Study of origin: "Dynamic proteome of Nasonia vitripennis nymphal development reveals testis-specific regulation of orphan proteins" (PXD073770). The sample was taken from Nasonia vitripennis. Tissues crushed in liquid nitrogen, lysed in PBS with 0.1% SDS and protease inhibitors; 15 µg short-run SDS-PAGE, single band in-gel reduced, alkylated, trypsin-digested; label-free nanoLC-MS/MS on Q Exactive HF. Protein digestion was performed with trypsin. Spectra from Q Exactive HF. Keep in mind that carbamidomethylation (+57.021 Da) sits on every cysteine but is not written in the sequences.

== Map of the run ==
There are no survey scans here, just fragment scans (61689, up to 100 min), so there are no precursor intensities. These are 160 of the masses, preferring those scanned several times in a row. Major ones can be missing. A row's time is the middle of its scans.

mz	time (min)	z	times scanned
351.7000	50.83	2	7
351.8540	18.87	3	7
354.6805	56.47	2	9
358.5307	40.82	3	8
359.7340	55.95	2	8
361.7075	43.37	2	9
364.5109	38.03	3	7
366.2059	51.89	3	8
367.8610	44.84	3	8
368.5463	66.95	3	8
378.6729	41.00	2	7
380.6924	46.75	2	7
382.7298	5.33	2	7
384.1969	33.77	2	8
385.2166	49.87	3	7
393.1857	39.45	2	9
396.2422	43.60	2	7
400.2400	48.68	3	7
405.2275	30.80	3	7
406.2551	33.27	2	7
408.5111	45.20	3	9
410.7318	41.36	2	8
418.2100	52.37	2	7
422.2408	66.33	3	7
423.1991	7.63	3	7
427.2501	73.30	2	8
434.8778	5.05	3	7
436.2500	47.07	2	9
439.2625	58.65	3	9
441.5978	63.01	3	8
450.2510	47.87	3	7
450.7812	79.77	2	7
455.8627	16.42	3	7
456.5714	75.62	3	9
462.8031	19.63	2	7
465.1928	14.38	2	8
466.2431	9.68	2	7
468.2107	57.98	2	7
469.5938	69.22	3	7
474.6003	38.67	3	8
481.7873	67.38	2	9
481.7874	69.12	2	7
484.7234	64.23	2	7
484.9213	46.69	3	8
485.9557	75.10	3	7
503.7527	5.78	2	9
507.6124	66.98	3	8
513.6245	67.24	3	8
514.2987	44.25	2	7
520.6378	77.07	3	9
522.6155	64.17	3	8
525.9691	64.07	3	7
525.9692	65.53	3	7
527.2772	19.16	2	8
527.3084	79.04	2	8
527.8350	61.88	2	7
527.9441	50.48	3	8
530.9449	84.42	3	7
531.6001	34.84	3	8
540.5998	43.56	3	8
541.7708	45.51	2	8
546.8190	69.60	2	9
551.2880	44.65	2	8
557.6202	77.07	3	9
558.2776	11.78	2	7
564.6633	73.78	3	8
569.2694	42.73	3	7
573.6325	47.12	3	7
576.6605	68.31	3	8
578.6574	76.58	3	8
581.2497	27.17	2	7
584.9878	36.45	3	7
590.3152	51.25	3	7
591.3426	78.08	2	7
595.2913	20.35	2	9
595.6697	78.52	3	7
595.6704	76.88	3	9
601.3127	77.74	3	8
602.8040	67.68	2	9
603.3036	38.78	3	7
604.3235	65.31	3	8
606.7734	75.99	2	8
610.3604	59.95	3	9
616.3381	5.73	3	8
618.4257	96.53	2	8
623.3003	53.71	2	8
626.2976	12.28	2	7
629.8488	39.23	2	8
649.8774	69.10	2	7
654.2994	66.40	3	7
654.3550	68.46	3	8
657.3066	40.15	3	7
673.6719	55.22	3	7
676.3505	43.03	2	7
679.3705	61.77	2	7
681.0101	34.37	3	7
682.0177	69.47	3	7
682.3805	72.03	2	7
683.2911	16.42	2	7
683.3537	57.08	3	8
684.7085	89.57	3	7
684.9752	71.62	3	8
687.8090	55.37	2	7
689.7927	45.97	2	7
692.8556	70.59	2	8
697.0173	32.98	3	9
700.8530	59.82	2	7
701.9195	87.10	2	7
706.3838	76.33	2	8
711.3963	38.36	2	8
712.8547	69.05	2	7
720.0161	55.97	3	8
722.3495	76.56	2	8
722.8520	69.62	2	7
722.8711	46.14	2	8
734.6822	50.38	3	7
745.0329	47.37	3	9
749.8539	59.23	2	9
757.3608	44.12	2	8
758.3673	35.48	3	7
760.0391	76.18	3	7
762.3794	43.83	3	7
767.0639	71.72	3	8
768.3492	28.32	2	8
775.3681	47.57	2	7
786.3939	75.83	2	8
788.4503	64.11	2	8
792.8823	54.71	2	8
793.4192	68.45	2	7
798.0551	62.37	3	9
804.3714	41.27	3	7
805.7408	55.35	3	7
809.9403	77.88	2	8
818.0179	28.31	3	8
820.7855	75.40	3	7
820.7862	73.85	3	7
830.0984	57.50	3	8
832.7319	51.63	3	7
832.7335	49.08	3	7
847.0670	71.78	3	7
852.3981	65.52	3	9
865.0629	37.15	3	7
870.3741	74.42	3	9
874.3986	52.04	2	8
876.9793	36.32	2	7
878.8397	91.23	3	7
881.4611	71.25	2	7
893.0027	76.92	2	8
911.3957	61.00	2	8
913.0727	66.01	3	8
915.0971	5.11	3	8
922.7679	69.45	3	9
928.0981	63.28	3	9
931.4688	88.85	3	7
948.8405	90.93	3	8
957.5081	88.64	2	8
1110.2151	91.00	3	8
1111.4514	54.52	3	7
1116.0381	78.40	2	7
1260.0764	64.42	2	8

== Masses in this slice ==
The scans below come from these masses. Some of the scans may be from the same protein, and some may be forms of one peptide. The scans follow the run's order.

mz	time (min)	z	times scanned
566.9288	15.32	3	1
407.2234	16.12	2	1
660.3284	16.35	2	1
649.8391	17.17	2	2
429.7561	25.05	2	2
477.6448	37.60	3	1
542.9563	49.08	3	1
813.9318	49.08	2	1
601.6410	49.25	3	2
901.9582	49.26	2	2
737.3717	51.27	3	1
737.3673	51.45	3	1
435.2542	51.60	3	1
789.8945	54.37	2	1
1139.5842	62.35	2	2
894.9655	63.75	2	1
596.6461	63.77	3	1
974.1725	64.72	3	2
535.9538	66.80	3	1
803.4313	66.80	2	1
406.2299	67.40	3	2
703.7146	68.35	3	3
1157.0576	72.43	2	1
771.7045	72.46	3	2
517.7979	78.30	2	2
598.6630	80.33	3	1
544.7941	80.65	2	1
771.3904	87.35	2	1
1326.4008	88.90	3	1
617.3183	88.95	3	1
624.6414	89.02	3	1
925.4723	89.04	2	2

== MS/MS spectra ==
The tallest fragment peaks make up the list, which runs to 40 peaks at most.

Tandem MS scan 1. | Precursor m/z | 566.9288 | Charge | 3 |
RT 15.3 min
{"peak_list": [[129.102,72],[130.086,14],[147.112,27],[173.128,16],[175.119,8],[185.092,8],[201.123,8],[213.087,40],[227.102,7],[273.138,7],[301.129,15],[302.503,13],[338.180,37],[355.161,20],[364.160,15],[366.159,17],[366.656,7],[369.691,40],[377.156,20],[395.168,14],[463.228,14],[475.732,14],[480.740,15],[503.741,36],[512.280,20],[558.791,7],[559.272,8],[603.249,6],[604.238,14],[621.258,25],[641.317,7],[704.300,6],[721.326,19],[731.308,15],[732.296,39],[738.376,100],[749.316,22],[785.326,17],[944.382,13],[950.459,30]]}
Fragment annotation: y6 738.376; y1-H2O 129.102; y6^2 369.691; PD internal 213.087; b6-NH3 732.296; y8 950.459; y1 147.112; b5 621.258; b6 749.316; b3-H2O 377.156; y4 512.280; PEQ internal 355.161; y12^2 721.326; b6-H2O^2 366.159; b6-H2O 731.308; EHP internal 364.160; y8^2 475.732; y1-NH3 130.086; PEHV internal 463.228; b5-NH3 604.238; b3 395.168; b8-NH3 944.382; PD-CO internal 185.092; b6-NH3^2 366.656; PE internal 227.102; y5 641.317; b5-H2O 603.249
Peptide: QEHPEQPDPEHVEK - 0.99
Protein: Glucosidase II subunit alpha (A0A7M6URH4)

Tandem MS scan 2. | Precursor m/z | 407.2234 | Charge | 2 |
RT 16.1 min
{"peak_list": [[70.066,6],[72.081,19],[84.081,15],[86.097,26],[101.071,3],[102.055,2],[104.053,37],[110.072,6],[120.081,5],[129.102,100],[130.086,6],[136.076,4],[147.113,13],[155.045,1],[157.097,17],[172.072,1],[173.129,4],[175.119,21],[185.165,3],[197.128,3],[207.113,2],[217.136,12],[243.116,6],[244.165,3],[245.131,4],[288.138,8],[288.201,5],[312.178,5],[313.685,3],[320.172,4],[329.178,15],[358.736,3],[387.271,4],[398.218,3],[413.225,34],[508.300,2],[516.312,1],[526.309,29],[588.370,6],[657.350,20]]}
Fragment annotation: a2 129.102; M immonium 104.053; y3 413.225; y4 526.309; L/I immonium 86.097; y1 175.119; y5 657.350; V immonium 72.081; b2 157.097; y5^2 329.178; ML-CO internal 217.136; b3 288.138; H immonium 110.072; y2 312.178; ML internal 245.131; parent-H2O^2 398.218; y4-H2O 508.300
Peptide: GVMLTHR - 0.99
Protein: Luciferin 4-monooxygenase (100121108, A0A7M7G9N2)

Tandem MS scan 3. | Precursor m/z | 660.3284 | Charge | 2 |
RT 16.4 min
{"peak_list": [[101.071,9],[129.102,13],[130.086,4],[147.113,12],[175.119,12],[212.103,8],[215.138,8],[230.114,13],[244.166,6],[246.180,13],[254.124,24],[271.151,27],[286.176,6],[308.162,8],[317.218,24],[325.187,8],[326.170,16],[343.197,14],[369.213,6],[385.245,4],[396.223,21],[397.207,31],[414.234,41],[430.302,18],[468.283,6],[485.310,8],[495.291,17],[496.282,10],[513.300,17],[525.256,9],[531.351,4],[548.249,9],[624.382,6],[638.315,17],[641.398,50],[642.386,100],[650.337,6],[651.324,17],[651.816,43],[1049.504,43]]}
Fragment annotation: y10 1049.504; parent-NH3^2 651.816; b2 271.151; b2-NH3 254.124; parent-H2O^2 651.324; y1 175.119; y10^2 525.256
Peptide: NRPSLTCGTTGR - 0.60
Protein: Luciferin 4-monooxygenase (100121108, A0A7M7G9N2), if the peptide is right

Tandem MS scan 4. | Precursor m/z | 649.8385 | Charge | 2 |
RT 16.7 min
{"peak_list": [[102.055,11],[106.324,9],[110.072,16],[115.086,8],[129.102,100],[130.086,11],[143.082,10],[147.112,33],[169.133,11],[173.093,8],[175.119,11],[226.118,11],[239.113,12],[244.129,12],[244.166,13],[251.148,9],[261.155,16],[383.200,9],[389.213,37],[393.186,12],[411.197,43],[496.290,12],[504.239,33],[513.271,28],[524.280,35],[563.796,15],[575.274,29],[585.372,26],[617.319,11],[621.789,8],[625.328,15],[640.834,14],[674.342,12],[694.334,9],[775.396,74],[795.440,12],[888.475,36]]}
Fragment annotation: y1-H2O 129.102; y8 775.396; b4 411.197; y4 389.213; y9 888.475; b5 524.280; y1 147.112; y5 504.239; y6 575.274; y10^2 513.271; H immonium 110.072; y2 261.155; y11^2 563.796; b6 625.328; parent-H2O^2 640.834; b8 795.440; y2-NH3 244.129; TH internal 239.113; y7 674.342; b4-H2O 393.186; a5 496.290; y1-NH3 130.086; HI internal 251.148; a4 383.200; b2 173.093
Peptide: TATHITVAN[Deamidated]GANK - 0.99
Protein: Glucosidase II subunit alpha (A0A7M6URH4)

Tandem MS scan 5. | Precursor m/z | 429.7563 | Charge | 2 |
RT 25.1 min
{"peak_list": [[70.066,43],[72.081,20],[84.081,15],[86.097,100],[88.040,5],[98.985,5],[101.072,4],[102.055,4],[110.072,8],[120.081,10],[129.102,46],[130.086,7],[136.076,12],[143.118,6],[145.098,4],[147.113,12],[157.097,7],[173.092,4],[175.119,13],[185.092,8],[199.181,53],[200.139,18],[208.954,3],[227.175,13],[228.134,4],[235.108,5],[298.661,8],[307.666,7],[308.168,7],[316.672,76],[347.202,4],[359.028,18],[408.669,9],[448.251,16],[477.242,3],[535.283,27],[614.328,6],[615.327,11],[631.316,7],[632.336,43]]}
Fragment annotation: L/I immonium 86.097; y6^2 316.672; a2 199.181; y6 632.336; P immonium 70.066; y5 535.283; y4 448.251; y1 175.119; b2 227.175; PS internal 185.092; PS-CO internal 157.097; y6-H2O^2 307.666; y6-H2O 614.328; TA-CO internal 145.098; TA internal 173.092; y3 347.202
Peptide: LLPSTTAR - 0.99
Protein: Luciferin 4-monooxygenase (100121108, A0A7M7G9N2)

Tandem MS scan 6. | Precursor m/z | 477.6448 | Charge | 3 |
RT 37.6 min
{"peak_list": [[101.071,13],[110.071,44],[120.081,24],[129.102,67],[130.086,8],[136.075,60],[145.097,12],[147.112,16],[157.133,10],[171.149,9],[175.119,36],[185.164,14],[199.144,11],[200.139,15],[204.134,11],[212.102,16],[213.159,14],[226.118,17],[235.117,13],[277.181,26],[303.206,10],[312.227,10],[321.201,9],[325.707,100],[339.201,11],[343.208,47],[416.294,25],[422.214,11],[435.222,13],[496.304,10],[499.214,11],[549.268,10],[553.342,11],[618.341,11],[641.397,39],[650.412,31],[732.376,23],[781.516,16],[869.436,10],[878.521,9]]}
Fragment annotation: y5^2 325.707; H immonium 110.071; y1 175.119; y5 650.412; y4^2 277.181; y3 416.294; b7 781.516; y3-NH3^2 200.139; LVV internal 312.227; y8^2 496.304; y7 878.521
Peptide: KLVVIIDPHIKR - 0.99
Protein: Glucosidase II subunit alpha (A0A7M6URH4)

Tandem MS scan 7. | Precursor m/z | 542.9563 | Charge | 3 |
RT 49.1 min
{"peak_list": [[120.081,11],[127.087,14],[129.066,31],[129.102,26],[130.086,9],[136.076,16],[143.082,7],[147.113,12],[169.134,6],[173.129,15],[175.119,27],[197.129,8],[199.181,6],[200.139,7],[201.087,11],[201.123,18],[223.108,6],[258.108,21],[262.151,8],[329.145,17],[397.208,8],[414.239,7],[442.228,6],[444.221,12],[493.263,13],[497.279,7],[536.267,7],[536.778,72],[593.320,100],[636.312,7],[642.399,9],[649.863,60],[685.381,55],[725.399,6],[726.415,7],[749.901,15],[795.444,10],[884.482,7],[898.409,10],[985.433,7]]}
Fragment annotation: y11^2 593.320; y10^2 536.778; y12^2 649.863; y13^2 685.381; b2 129.066; y1 175.119; b3 258.108; LS internal 201.123; b4 329.145; y14^2 749.901; LS-CO internal 173.129; y9^2 493.263; y4 444.221; AE internal 201.087; b5 442.228
Peptide: GAEALLSNTGLRPGDR - 0.99
Protein: Luciferin 4-monooxygenase (100121108, A0A7M7G9N2)

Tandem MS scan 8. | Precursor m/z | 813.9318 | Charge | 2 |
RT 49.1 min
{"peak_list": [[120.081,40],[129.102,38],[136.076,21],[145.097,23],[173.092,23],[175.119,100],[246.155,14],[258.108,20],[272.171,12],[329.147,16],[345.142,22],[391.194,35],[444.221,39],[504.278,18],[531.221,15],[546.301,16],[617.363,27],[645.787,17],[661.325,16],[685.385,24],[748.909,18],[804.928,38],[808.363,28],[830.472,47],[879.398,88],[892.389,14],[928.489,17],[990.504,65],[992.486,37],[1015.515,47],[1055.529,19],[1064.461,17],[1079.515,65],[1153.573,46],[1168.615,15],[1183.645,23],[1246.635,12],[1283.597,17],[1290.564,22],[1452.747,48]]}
Same neutral mass as scan 7, at another charge and at about the same time. Recurring here: scan 7's b3, b4, y1, y4 and y13^2.
Fragment annotation: y1 175.119; b15 1452.747; y4 444.221; parent-H2O^2 804.928; y13^2 685.385; b12 1183.645; b3 258.108; y10-NH3 1055.529; b4 329.147; y11-NH3 1168.615
Peptide: GAEALLSNTGLRPGDR - 0.90
Protein: Luciferin 4-monooxygenase (100121108, A0A7M7G9N2)
Further peaks fit a co-eluting peptide: TAGDGFSIAM[Oxidation]DNSVAR, charge 2, m/z 814.37; its peaks: b2 173.092; y2 246.155; b4 345.142; y5 546.301; y6 661.325; y7 808.363; y8 879.398; y9 992.486; y10 1079.515

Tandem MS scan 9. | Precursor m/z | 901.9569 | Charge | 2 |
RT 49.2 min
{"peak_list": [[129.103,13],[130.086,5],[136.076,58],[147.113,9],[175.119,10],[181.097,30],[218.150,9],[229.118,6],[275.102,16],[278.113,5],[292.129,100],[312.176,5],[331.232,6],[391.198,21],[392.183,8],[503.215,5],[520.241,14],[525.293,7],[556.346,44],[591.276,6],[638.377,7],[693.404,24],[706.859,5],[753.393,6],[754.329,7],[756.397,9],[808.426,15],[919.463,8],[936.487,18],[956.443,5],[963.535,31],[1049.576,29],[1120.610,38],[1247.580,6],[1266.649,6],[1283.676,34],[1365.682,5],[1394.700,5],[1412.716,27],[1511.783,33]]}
Fragment annotation: b2 292.129; Y immonium 136.076; y5 556.346; y10 1120.610; y11 1283.676; y13 1511.783; y9 1049.576; y12 1412.716; y6 693.404; b3 391.198; y8 936.487; b2-NH3 275.102; y7 808.426; b4 520.241; y1-H2O 129.103; y13^2 756.397; y2 218.150; y1 147.113; y8-NH3 919.463; VEY internal 392.183; y9^2 525.293; b6 754.329; y11-NH3 1266.649; b10 1247.580; VE internal 229.118; y3 331.232; y12-H2O 1394.700; y12^2 706.859; b4-NH3 503.215; y1-NH3 130.086
Peptide: YQVEYALQDHPQLAK - 0.99
Protein: Glucosidase II subunit alpha (A0A7M6URH4)

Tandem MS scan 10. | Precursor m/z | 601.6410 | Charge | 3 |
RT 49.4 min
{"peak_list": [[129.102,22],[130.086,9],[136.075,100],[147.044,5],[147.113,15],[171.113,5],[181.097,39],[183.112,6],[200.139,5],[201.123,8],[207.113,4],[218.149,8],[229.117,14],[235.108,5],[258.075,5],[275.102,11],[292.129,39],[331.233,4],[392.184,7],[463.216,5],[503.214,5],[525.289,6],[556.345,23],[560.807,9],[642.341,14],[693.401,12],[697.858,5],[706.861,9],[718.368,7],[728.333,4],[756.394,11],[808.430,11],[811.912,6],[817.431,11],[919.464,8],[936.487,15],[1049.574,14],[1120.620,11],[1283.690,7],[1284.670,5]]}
The same neutral mass as scan 9, at another charge and at about the same time. The peaks in common include scan 9's y6, y7, y8, y9, y9^2, y10, y12^2 and y13^2.
Fragment annotation: Y immonium 136.075; b2 292.129; y5 556.345; y1-H2O 129.102; y1 147.113; y8 936.487; y11^2 642.341; y9 1049.574; VE internal 229.117; y6 693.401; y7 808.430; y13^2 756.394; b2-NH3 275.102; y10 1120.620; y10^2 560.807; y12^2 706.861; y1-NH3 130.086; y2 218.149; y2-NH3 201.123; y8-NH3 919.464; VEY internal 392.184; y9^2 525.289; y14-NH3^2 811.912; YA internal 235.108; VEYA internal 463.216; y2-H2O 200.139; y12-H2O^2 697.858; b4-NH3 503.214; y3 331.233; YA-CO internal 207.113; b12-NH3^2 728.333
Peptide: YQVEYALQDHPQLAK - 0.99
Protein: Glucosidase II subunit alpha (A0A7M6URH4)

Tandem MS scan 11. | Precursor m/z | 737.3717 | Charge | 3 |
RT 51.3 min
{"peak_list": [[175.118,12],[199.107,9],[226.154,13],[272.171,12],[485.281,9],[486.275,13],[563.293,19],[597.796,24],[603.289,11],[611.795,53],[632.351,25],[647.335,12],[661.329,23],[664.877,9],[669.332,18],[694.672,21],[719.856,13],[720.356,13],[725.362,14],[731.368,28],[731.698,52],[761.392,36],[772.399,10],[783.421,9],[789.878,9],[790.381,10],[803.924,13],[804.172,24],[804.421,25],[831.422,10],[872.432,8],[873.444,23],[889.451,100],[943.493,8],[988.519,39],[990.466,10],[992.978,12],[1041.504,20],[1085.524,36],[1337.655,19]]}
Fragment annotation: y7 889.451; b11^2 611.795; parent-NH3^3 731.698; y8 988.519; y6 761.392; b10 1085.524; parent-H2O^3 731.368; y5 632.351; b12^2 661.329; b8 873.444; y18^3 694.672; y18^2 1041.504; y9^2 563.293; y11 1337.655; y11^2 669.332; b13^2 725.362; y12^2 isotope 720.356; b2 226.154; y12^2 719.856; y2 272.171; y17^2 992.978; y1 175.118; b7 772.399; b14^2 isotope 790.381; TP internal 199.107; y4 485.281; b14^2 789.878; y7-NH3 872.432
Peptide: KPGFENVTPDHVQEFVNPR - 0.99
Protein: Luciferin 4-monooxygenase (100121108, A0A7M7G9N2)

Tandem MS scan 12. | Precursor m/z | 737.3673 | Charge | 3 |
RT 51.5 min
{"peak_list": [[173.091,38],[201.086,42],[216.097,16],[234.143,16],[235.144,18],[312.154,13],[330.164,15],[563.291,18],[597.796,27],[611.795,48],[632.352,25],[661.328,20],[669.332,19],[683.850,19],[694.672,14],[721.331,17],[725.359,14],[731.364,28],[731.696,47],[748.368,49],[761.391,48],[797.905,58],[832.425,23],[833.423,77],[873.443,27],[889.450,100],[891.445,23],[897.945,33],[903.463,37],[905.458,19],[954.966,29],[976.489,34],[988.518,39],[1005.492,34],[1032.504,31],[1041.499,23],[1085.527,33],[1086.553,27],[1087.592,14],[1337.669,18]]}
The same precursor as scan 11 and at about the same time. The peaks in common include scan 11's y6, y7, y8, y9^2, y11, y11^2, y18^2 and y18^3.
Fragment annotation: y7 889.450; y6 761.391; b11^2 611.795; parent-NH3^3 731.696; y8 988.518; b10 1085.527; y18-H2O^2 1032.504; parent-H2O^3 731.364; b8 873.443; y5 632.352; y18^2 1041.499; b12^2 661.328; y11^2 669.332; y9^2 563.291; y11 1337.669; b13^2 725.359; y18^3 694.672
Peptide: KPGFENVTPDHVQEFVNPR - 0.90
Protein: Luciferin 4-monooxygenase (100121108, A0A7M7G9N2)

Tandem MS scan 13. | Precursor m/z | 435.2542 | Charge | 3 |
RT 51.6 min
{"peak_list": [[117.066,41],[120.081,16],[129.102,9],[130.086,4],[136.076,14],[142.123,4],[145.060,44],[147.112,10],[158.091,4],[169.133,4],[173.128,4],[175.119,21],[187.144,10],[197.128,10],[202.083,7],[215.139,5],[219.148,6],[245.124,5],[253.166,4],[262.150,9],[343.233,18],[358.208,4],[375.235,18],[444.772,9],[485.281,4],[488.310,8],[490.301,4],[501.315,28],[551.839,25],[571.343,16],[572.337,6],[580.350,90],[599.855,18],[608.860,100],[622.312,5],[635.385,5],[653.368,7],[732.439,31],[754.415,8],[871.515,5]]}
Fragment annotation: y11^2 608.860; y10^2 580.350; b2 145.060; a2 117.066; y6 732.439; y8^2 501.315; y9^2 551.839; y1 175.119; y3 375.235; y11-H2O^2 599.855; y10-H2O^2 571.343; F immonium 120.081; y7^2 444.772; y2 262.150; b3 202.083; y2-NH3 245.124; y7-NH3 871.515; y5 635.385; y1-NH3 158.091; y3-NH3 358.208
Peptide: SGGTLRPFILSR - 0.99
Protein: Glucosidase II subunit alpha (A0A7M6URH4)
Further peaks fit a co-eluting peptide: LTYFPVK, charge 2, m/z 434.25; its peaks: y1 147.112; b2 215.139; y3 343.233; y4 490.301; y5 653.368; y6 754.415

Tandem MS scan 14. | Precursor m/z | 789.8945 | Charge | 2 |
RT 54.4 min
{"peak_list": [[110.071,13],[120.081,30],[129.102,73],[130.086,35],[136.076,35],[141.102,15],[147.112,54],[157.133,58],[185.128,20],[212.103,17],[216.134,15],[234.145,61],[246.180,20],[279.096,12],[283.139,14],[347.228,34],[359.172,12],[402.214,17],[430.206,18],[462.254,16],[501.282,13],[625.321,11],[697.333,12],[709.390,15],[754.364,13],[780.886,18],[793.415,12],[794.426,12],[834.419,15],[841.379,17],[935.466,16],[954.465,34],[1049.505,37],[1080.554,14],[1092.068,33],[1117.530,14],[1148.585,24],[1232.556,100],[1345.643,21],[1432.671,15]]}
Fragment annotation: b10 1232.556; y1-H2O 129.102; y2 234.145; y1 147.112; y1-NH3 130.086; Y immonium 136.076; y3 347.228; b8 954.465; b11 1345.643; parent-H2O^2 780.886; b7 841.379; y4 462.254; y2-H2O 216.134; b12 1432.671; b9 1117.530; b5 697.333; DY internal 279.096; y5 625.321
Peptide: VRDYYGSLYDLSK - 0.99
Protein: Glucosidase II subunit alpha (A0A7M6URH4)
Further peaks fit a co-eluting peptide: APNFVNTGDSTLDVK, charge 2, m/z 789.40; its peaks: y2 246.180; b3 283.139; b4 430.206; y8 834.419; y9 935.466; y10 1049.505; y11 1148.585

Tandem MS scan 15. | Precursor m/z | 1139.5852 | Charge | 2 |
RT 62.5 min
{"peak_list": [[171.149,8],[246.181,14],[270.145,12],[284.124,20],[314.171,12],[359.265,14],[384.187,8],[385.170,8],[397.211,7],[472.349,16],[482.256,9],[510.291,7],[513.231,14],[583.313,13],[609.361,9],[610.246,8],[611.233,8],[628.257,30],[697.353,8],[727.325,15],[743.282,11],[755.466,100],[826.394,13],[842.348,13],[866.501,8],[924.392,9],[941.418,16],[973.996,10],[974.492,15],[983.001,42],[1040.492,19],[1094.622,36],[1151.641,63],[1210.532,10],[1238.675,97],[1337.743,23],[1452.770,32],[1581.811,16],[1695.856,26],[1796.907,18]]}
Fragment annotation: y7 755.466; y12 1238.675; y11 1151.641; y19^2 983.001; y10 1094.622; y14 1452.770; PATNED internal 628.257; y16 1695.856; y13 1337.743; DPA internal 284.124; b10 1040.492; y17 1796.907; y4 472.349; y15 1581.811; b9 941.418; y19-NH3^2 974.492; y3 359.265; y2 246.181; PATNE internal 513.231; b8 826.394; b6 583.313; PAT internal 270.145; b3 314.171; y19-H2O^2 973.996; PGELLV internal 609.361; b9-NH3 924.392; b5 482.256; a2 171.149; DPAT internal 385.170; y8-NH3 866.501; b7 697.353; PATN internal 384.187; PGEL internal 397.211; PGELL internal 510.291
Peptide: VVDPATNEDVSGPNQPGELLVK - 0.99
Protein: Luciferin 4-monooxygenase (100121108, A0A7M7G9N2)

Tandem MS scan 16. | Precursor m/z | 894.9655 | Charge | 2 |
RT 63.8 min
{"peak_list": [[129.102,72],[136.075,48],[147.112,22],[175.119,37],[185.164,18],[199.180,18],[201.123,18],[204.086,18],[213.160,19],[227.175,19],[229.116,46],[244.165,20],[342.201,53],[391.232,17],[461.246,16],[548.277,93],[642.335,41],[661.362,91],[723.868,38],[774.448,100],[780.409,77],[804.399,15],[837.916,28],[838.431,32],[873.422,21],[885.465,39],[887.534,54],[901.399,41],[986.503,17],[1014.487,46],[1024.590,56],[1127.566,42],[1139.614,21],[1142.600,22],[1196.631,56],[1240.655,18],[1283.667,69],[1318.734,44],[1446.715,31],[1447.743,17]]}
Fragment annotation: y7 774.448; y5 548.277; y6 661.362; y14^2 780.409; y12 1283.667; y9 1024.590; y11 1196.631; y8 887.534; b3 342.201; Y immonium 136.075; b9 1014.487; b2 229.116; b10 1127.566; y12^2 642.335; b8 901.399; parent-H2O^2 885.465; y13^2 723.868; y1 175.119; y13 1446.715; y15^2 837.916; y10 1139.614; LI internal 227.175; LI-CO internal 199.180; a2 201.123; b11 1240.655; y4 461.246
Peptide: IDLYSGDHLIISTNAR isolated at M+1 - 0.99
Protein: Glucosidase II subunit alpha (A0A7M6URH4)

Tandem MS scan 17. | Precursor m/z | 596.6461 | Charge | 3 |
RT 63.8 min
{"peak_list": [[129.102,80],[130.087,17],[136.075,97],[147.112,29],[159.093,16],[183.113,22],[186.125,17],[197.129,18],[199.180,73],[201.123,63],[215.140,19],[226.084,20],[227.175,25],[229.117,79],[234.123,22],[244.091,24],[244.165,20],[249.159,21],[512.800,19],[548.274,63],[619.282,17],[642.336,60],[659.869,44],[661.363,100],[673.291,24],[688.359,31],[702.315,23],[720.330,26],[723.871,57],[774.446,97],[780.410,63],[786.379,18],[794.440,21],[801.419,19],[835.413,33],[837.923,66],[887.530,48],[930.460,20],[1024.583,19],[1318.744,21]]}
Fragment annotation: y6 661.363; Y immonium 136.075; y7 774.446; b2 229.117; LI-CO internal 199.180; y15^2 837.923; y5 548.274; y14^2 780.410; a2 201.123; y12^2 642.336; y13^2 723.871; y8 887.530; LI internal 227.175; y9 1024.583; y9^2 512.800
Peptide: IDLYSGDHLIISTNAR - 0.99
Protein: Glucosidase II subunit alpha (A0A7M6URH4)

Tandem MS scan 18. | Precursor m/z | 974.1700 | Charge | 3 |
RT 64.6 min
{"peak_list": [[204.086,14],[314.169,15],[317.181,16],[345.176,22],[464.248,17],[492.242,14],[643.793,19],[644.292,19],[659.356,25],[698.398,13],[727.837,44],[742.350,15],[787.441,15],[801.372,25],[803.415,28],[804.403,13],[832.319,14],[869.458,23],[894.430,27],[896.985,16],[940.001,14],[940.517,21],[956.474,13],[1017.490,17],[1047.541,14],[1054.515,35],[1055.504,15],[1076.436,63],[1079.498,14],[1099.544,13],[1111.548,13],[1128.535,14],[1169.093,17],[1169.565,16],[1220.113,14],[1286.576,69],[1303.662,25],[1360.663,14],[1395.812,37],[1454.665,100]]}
Fragment annotation: y13 1395.812; y6 659.356; b5-H2O 464.248; b3 314.169; y7 787.441; y26^2 1360.663; y18^2 940.001; y13^2 698.398
Peptide: VVDPATNEDVSGPNQPGELLVKGPQVMK isolated at M+2 - 0.25; alternatively VVDPATNEDVSGPN[Deamidated]QPGELLVKGPQVMK isolated at M+1 - 0.20; alternatively VVDPATN[Deamidated]EDVSGPNQPGELLVKGPQVMK isolated at M+1 - 0.10; alternatively VVDPATNEDVSGPNQ[Deamidated]PGELLVKGPQVMK isolated at M+1 - 0.05
Protein: Luciferin 4-monooxygenase (100121108, A0A7M7G9N2), if the peptide is right

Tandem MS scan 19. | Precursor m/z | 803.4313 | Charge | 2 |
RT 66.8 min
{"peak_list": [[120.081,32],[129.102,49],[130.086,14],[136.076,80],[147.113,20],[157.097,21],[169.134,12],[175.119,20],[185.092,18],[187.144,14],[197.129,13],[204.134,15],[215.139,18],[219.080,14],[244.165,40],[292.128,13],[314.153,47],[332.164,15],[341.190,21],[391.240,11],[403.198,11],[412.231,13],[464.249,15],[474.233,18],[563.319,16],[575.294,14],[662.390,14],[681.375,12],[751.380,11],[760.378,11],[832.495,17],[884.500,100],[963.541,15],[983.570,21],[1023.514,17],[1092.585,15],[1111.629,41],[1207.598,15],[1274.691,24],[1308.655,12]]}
Fragment annotation: y8 884.500; Y immonium 136.076; y1-H2O 129.102; b3-H2O 314.153; y11 1111.629; y12 1274.691; y9 983.570; y3 341.190; y1 147.113; y2 204.134; b3 332.164; b2 219.080; y5 575.294; y1-NH3 130.086; y4 412.231; VP internal 197.129; YGA internal 292.128; PVLYAH internal 681.375; VP-CO internal 169.134
Peptide: MSLYGAVPVLYAHGK - 0.90
Protein: Glucosidase II subunit alpha (A0A7M6URH4)

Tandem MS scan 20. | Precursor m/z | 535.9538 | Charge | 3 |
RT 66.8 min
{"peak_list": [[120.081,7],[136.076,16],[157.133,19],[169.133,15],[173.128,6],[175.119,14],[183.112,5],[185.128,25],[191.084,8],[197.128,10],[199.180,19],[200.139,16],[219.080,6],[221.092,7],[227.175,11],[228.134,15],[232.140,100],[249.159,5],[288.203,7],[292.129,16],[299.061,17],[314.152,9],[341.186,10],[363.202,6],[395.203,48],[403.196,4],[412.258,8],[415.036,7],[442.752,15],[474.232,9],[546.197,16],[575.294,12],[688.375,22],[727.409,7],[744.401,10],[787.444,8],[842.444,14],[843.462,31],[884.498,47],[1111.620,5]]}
The same neutral mass as scan 19, at another charge and at about the same time. The peaks in common include that scan's b2, y5, y8 and y11.
Fragment annotation: y4-NH3 395.203; y8 884.498; y6 688.375; YGA internal 292.129; Y immonium 136.076; GAV internal 228.134; y8^2 442.752; y5 575.294; b3-H2O 314.152; y7 787.444; a2 191.084; b2 219.080; y11 1111.620
Peptide: MSLYGAVPVLYAHGK - 0.90
Protein: Glucosidase II subunit alpha (A0A7M6URH4)

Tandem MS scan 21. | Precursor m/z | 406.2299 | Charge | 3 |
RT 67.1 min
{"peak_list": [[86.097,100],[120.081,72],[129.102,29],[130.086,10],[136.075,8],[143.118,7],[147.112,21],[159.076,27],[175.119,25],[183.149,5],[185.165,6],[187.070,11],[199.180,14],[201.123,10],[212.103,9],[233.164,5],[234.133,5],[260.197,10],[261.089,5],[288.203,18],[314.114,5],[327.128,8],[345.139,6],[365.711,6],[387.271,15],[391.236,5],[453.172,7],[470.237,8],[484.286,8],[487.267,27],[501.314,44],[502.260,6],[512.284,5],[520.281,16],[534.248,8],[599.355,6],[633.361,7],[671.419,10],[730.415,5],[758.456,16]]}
Fragment annotation: L/I immonium 86.097; F immonium 120.081; y1-H2O 129.102; b4 487.267; y1 147.112; y4 520.281; y1-NH3 130.086; y2 260.197; PN internal 212.103; b4-NH3 470.237; y5 633.361; y6^2 365.711; EM internal 261.089; y3 391.236; y6 730.415
Peptide: KFPNPLEMIK - 0.99
Protein: Glucosidase II subunit alpha (A0A7M6URH4)

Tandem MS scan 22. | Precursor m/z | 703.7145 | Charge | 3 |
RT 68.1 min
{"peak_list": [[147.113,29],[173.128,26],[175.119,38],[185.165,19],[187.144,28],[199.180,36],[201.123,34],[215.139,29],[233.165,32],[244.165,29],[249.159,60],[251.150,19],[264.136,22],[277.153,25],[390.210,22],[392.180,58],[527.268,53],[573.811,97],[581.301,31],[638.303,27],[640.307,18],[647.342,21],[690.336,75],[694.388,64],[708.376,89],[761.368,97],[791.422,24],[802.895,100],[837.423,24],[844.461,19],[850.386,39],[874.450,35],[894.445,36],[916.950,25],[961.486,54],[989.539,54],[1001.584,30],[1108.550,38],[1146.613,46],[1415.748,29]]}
Fragment annotation: y6 761.368; y12^2 708.376; y5 690.336; b7 694.388; y8 961.486; y4 527.268; y1 175.119; y9 1108.550; y7 874.450; SL internal 201.123; b6 581.301; b10 1001.584; y12 1415.748; b2 215.139; a3 244.165; a2 187.144; SL-CO internal 173.128; y4^2 264.136; y3 390.210; HL internal 251.150
Peptide: LTGTAHLPPIFSLAYHQSR - 0.99
Protein: Glucosidase II subunit alpha (A0A7M6URH4)

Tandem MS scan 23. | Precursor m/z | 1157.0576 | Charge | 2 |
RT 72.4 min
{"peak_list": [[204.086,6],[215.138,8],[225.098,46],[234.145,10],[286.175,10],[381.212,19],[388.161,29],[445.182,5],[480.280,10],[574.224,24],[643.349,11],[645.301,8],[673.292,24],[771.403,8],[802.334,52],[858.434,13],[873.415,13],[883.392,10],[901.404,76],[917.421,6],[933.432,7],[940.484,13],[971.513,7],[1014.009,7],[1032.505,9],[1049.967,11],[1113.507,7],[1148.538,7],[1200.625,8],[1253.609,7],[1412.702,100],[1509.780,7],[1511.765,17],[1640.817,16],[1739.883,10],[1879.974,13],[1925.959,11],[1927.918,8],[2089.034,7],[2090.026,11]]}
Fragment annotation: y12 1412.702; b8 901.404; b7 802.334; b2 225.098; b3 388.161; b5 574.224; b6 673.292; y3 381.212; y13 1511.765; y14 1640.817; y7 858.434; a8 873.415; y5 643.349; y17 1925.959; b8-H2O 883.392; y15 1739.883; y2 234.145; y4 480.280; y6 771.403; y10 1200.625; a6 645.301; TL internal 215.138; parent-NH3^2 1148.538; y8 971.513; b16^2 917.421; b4 445.182
Peptide: SHYGEVEVPDQTLSQYVFSK - 0.99
Protein: Luciferin 4-monooxygenase (100121108, A0A7M7G9N2)

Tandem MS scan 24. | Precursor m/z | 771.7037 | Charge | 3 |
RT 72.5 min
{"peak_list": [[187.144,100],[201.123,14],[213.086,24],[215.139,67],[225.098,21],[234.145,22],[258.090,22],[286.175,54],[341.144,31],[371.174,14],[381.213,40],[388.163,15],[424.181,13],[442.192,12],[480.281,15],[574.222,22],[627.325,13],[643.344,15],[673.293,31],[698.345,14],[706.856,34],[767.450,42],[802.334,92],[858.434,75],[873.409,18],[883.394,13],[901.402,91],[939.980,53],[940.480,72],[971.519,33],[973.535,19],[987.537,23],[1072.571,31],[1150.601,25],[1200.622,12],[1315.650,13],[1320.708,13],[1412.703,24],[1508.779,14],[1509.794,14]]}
Same neutral mass as scan 23, in a different charge state and at about the same time. Recurring here: scan 23's y2, y3, y4, y5, y7, y8, y10 and y12.
Fragment annotation: b7 802.334; b8 901.402; y7 858.434; y3 381.213; y12^2 706.856; y8 971.519; b6 673.293; y9 1072.571; PDQ internal 341.144; y12 1412.703; PD internal 213.086; y2 234.145; b5 574.222; b2 225.098; a8 873.409; y4 480.281; y5 643.344; b3 388.163; LS internal 201.123; y12-NH3^2 698.345; y11 1315.650; b8-H2O 883.394; y10 1200.622; PDQT internal 442.192
Peptide: SHYGEVEVPDQTLSQYVFSK - 0.99
Protein: Luciferin 4-monooxygenase (100121108, A0A7M7G9N2)
Further peaks fit a co-eluting peptide: TIAFPCISTGIYGYPQRPAAK, charge 3, m/z 771.07; its peaks: b2 215.139; b3 286.175; y7 767.450; y9 987.537; y10 1150.601; y12 1320.708; y14 1508.779

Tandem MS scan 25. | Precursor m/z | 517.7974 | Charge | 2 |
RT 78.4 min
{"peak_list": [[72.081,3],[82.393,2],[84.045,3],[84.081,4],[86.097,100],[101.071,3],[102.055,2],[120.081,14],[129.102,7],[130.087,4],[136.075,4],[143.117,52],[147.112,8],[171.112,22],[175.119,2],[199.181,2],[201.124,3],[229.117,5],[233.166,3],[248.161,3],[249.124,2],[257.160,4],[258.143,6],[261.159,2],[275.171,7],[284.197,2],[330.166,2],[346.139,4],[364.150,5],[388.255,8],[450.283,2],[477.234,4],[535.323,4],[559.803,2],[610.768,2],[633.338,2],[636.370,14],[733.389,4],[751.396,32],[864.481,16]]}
Fragment annotation: L/I immonium 86.097; a2 143.117; y6 751.396; b2 171.112; y7 864.481; y5 636.370; F immonium 120.081; y1 147.112; y3 388.255; y2 275.171; y1-H2O 129.102; y2-NH3 258.143; ID internal 229.117; DTF internal 364.150; IDTF internal 477.234; y4 535.323; y6-H2O 733.389; DTF-H2O internal 346.139; y1-NH3 130.087; K-NH3 immonium 84.081; y2-H2O 257.160; Q-NH3 immonium 84.045; ID-CO internal 201.124; Q immonium 101.071; FL-CO internal 233.166; TF internal 249.124; b3 284.197; IDT internal 330.166; FL internal 261.159
Peptide: GLIDTFLQK - 0.99
Protein: Luciferin 4-monooxygenase (100121108, A0A7M7G9N2)

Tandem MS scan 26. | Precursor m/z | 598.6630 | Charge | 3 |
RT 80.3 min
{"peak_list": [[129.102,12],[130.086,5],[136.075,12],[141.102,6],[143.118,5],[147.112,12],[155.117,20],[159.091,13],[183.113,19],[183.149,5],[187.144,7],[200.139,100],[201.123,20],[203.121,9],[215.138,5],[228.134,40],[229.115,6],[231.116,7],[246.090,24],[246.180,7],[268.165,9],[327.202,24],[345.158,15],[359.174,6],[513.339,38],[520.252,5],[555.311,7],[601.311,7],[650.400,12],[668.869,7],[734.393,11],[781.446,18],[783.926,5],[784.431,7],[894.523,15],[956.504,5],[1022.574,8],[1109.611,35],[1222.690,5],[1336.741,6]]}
Fragment annotation: a2 200.139; b2 228.134; y5 513.339; y10 1109.611; MN internal 246.090; b3 327.202; IS internal 201.123; IS-H2O internal 183.113; y7 781.446; y8 894.523; VMN internal 345.158; y1-H2O 129.102; y1 147.112; y6 650.400; y13^2 734.393; VM-CO internal 203.121; PGI internal 268.165; y9 1022.574; y2 246.180; y14^2 isotope 784.431; VM internal 231.116; y10^2 555.311; y12^2 668.869; MNI internal 359.174; y12 1336.741; y11 1222.690; y14^2 783.926; y1-NH3 130.086
Peptide: NLVMNISQLMHPGIVK - 0.99
Protein: Luciferin 4-monooxygenase (100121108, A0A7M7G9N2)

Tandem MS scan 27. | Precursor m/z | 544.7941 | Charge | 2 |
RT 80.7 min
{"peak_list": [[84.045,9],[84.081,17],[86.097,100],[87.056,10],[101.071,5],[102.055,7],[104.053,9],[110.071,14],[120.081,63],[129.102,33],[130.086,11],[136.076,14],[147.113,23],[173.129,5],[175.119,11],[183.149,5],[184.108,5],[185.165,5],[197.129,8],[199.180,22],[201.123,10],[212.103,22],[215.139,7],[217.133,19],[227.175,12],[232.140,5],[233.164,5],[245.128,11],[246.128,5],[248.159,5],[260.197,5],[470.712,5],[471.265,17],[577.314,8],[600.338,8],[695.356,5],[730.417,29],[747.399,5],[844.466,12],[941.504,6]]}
Compared with scan 21, this peptide measures about 128.09 Da lighter. Shared peaks include scan 21's y1, y2 and y6.
Fragment annotation: L/I immonium 86.097; F immonium 120.081; y1-H2O 129.102; y6 730.417; y1 147.113; PN internal 212.103; a2 217.133; K-NH3 immonium 84.081; y7 844.466; y1-NH3 130.086; b2 245.128; N immonium 87.056; E-H2O immonium 84.045; M immonium 104.053; E immonium 102.055; y8 941.504; y2 260.197; PN-CO internal 184.108
Peptide: FPNPLEMIK - 0.99
Protein: Glucosidase II subunit alpha (A0A7M6URH4)

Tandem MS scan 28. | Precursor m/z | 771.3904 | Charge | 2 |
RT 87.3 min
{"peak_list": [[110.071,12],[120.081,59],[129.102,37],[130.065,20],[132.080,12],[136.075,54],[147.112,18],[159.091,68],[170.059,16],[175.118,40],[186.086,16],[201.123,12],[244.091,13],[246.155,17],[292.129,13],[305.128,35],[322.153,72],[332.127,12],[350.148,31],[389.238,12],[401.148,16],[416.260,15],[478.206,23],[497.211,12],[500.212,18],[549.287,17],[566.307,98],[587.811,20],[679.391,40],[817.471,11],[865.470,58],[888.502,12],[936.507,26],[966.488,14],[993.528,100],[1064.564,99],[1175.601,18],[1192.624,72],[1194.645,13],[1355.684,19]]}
Fragment annotation: y8 993.528; y9 1064.564; y4 566.307; a2 322.153; y10 1192.624; W immonium 159.091; F immonium 120.081; y6 865.470; Y immonium 136.075; y1 175.118; y5 679.391; b2 350.148; y7 936.507; b3 478.206; y11 1355.684; y10-NH3 1175.601; YQ internal 292.129
Peptide: WYQAGAWLPFFR - 0.99
Protein: Glucosidase II subunit alpha (A0A7M6URH4)

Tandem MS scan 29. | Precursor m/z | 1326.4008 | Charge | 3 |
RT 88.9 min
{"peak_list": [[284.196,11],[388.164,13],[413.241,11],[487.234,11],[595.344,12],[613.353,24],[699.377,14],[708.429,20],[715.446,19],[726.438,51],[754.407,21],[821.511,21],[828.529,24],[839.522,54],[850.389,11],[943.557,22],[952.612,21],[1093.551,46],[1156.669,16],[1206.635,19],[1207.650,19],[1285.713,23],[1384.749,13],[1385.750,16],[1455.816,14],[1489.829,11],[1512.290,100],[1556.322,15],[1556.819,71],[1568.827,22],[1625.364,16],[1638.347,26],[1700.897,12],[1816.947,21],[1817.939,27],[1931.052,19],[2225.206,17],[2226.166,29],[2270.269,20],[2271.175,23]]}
Fragment annotation: y29^2 1512.290; b8 839.522; b7 726.438; y11 1093.551; y18 isotope 1817.939; b6 613.353; y30^2 1568.827; b8-H2O 821.511; y18 1816.947; b9 952.612; b7-H2O 708.429; y12 1206.635; y31^2 1625.364; b6-H2O 595.344; b3 284.196; LGLE internal 413.241; y15 1489.829
Peptide: ILGLESLLIPSQSIQLPEVKPDDLAVLPYSSGTTGVPK isolated at M+2 - 0.60
Protein: Luciferin 4-monooxygenase (100121108, A0A7M7G9N2), if the peptide is right

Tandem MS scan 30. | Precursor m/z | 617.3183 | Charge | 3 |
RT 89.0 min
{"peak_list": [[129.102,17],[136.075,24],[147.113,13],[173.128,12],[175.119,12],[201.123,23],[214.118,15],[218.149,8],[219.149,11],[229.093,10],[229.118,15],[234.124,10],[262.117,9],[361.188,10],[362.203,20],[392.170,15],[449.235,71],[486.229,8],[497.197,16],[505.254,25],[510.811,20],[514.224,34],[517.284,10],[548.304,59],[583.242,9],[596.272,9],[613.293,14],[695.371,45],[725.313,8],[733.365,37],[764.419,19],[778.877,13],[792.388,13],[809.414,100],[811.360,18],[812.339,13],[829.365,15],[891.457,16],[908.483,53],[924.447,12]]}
Fragment annotation: y8 809.414; y5 449.235; y6 548.304; y9 908.483; y7 695.371; b5 514.224; y2-NH3 201.123; y4 362.203; b8-H2O 811.360; y1-H2O 129.102; b5-NH3 497.197; y9-NH3 891.457; VE internal 229.118; b8 829.365; NV internal 214.118; b6 613.293; b8-NH3 812.339; y1 147.113; y8-NH3 792.388; b9-H2O 924.447; NF-CO internal 234.124; VNF internal 361.188; NN internal 229.093; b6-NH3 596.272; NF internal 262.117; a5 486.229; y2 218.149; b7-NH3 725.313
Peptide: ADNNVVESIVNFVSGSAK - 0.90
Protein: Glucosidase II subunit alpha (A0A7M6URH4)

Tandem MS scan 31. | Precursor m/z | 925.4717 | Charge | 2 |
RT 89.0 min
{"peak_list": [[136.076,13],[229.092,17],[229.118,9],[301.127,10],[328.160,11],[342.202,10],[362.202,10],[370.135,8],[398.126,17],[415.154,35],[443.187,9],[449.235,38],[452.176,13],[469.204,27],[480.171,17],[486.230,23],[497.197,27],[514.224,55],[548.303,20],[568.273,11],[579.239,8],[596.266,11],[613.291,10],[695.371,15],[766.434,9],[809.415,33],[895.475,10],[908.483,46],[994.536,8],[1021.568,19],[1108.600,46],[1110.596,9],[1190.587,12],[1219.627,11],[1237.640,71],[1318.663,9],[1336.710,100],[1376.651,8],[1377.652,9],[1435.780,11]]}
The same neutral mass as scan 30, in a different charge state and at about the same time. The peaks in common include scan 30's b5, b6, y4, y5, y6, y7, y8 and y9.
Fragment annotation: y13 1336.710; y12 1237.640; b5 514.224; y9 908.483; y11 1108.600; y5 449.235; b4 415.154; y8 809.415; b5-NH3 497.197; a5 486.230; y6 548.303; y10 1021.568; b4-NH3 398.126; NN internal 229.092; y7 695.371; y12-H2O 1219.627; NNV internal 328.160; b6-NH3 596.266; y14 1435.780; y4 362.202; b6 613.291; DNNV internal 443.187; VE internal 229.118
Peptide: ADNNVVESIVNFVSGSAK - 0.99
Protein: Glucosidase II subunit alpha (A0A7M6URH4)

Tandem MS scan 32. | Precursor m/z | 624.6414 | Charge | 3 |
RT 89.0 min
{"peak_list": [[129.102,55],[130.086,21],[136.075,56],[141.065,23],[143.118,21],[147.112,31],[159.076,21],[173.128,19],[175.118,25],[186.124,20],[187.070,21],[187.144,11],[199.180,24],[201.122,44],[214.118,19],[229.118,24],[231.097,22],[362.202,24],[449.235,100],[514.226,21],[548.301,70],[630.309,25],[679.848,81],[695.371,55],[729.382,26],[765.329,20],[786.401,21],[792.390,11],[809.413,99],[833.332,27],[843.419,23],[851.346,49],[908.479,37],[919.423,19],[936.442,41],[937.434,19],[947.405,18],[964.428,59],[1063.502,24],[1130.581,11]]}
Against scan 30, this peptide measures about 21.97 Da heavier. Recurring here: that scan's b5, y1, y4, y5, y6, y7, y8 and y9. Moved by the same mass: that scan's b8 to 851.346.
Fragment annotation: y5 449.235; y8 809.413; y13^2 679.848; y6 548.301; b9 964.428; y1-H2O 129.102; y7 695.371; b8 851.346; y2-NH3 201.122; a9 936.442; y9 908.479; y1 147.112; b8-H2O 833.332; y14^2 729.382; y12^2 630.309; b10 1063.502; y4 362.202; y16^2 843.419; a2 159.076; y15^2 786.401; y1-NH3 130.086; b5 514.226; b2 187.070; NV-CO internal 186.124; NV internal 214.118; b9-NH3 947.405; y8-NH3 792.390
Peptide: ADNNVVESIVNFVSGSAK with a sodium ion in place of a proton (+21.982 Da); the site is not settled - 0.90
Protein: Glucosidase II subunit alpha (A0A7M6URH4)

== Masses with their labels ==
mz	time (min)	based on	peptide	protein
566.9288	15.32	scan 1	QEHPEQPDPEHVEK	Glucosidase II subunit alpha (A0A7M6URH4)
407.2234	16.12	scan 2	GVMLTHR	Luciferin 4-monooxygenase (A0A7M7G9N2)
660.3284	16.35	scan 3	NRPSLTCGTTGR (uncertain)	Luciferin 4-monooxygenase (A0A7M7G9N2), if the peptide is right
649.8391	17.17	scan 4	TATHITVAN[Deamidated]GANK	Glucosidase II subunit alpha (A0A7M6URH4)
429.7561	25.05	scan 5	LLPSTTAR	Luciferin 4-monooxygenase (A0A7M7G9N2)
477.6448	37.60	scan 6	KLVVIIDPHIKR	Glucosidase II subunit alpha (A0A7M6URH4)
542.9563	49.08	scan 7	GAEALLSNTGLRPGDR	Luciferin 4-monooxygenase (A0A7M7G9N2)
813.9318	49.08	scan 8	GAEALLSNTGLRPGDR	Luciferin 4-monooxygenase (A0A7M7G9N2)
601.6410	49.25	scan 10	YQVEYALQDHPQLAK	Glucosidase II subunit alpha (A0A7M6URH4)
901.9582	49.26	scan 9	YQVEYALQDHPQLAK	Glucosidase II subunit alpha (A0A7M6URH4)
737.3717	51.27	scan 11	KPGFENVTPDHVQEFVNPR	Luciferin 4-monooxygenase (A0A7M7G9N2)
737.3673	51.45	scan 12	KPGFENVTPDHVQEFVNPR	Luciferin 4-monooxygenase (A0A7M7G9N2)
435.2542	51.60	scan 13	SGGTLRPFILSR	Glucosidase II subunit alpha (A0A7M6URH4)
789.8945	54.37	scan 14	VRDYYGSLYDLSK	Glucosidase II subunit alpha (A0A7M6URH4)
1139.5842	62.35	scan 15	VVDPATNEDVSGPNQPGELLVK	Luciferin 4-monooxygenase (A0A7M7G9N2)
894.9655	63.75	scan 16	IDLYSGDHLIISTNAR isolated at M+1	Glucosidase II subunit alpha (A0A7M6URH4)
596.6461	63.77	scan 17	IDLYSGDHLIISTNAR	Glucosidase II subunit alpha (A0A7M6URH4)
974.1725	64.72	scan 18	VVDPATNEDVSGPNQPGELLVKGPQVMK isolated at M+2 (only a guess)	Luciferin 4-monooxygenase (A0A7M7G9N2), if the peptide is right
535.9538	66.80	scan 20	MSLYGAVPVLYAHGK	Glucosidase II subunit alpha (A0A7M6URH4)
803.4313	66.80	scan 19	MSLYGAVPVLYAHGK	Glucosidase II subunit alpha (A0A7M6URH4)
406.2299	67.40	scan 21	KFPNPLEMIK	Glucosidase II subunit alpha (A0A7M6URH4)
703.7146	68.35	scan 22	LTGTAHLPPIFSLAYHQSR	Glucosidase II subunit alpha (A0A7M6URH4)
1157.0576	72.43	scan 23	SHYGEVEVPDQTLSQYVFSK	Luciferin 4-monooxygenase (A0A7M7G9N2)
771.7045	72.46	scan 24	SHYGEVEVPDQTLSQYVFSK	Luciferin 4-monooxygenase (A0A7M7G9N2)
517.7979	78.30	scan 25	GLIDTFLQK	Luciferin 4-monooxygenase (A0A7M7G9N2)
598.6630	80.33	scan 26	NLVMNISQLMHPGIVK	Luciferin 4-monooxygenase (A0A7M7G9N2)
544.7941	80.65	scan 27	FPNPLEMIK	Glucosidase II subunit alpha (A0A7M6URH4)
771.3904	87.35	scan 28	WYQAGAWLPFFR	Glucosidase II subunit alpha (A0A7M6URH4)
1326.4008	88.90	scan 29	ILGLESLLIPSQSIQLPEVKPDDLAVLPYSSGTTGVPK isolated at M+2 (uncertain)	Luciferin 4-monooxygenase (A0A7M7G9N2), if the peptide is right
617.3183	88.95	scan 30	ADNNVVESIVNFVSGSAK	Glucosidase II subunit alpha (A0A7M6URH4)
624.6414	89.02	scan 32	ADNNVVESIVNFVSGSAK + a sodium ion in place of a proton (+21.982 Da) (site open)	Glucosidase II subunit alpha (A0A7M6URH4)
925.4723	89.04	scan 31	ADNNVVESIVNFVSGSAK	Glucosidase II subunit alpha (A0A7M6URH4)

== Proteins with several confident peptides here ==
- Scans 1, 4, 6, 9, 10, 13, 14, 16, 17, 19, 20, 21, 22, 27, 28, 30, 31 and 32: 13 peptides of Glucosidase II subunit alpha (A0A7M6URH4). These scans cover residues 101-115, 122-134, 144-159, 175-188, 276-290, 312-329, 364-382, 427-436, 444-455, 499-511, 573-584 and 645-656 of its 928 residues.
- Scans 2, 5, 7, 8, 11, 12, 15, 23, 24, 25 and 26: 8 peptides of Luciferin 4-monooxygenase (100121108, A0A7M7G9N2). These scans cover residues 34-53, 84-99, 222-244, 342-350, 389-418 and 513-531 of its 568 residues. Scans 3, 18 and 29 may belong here too.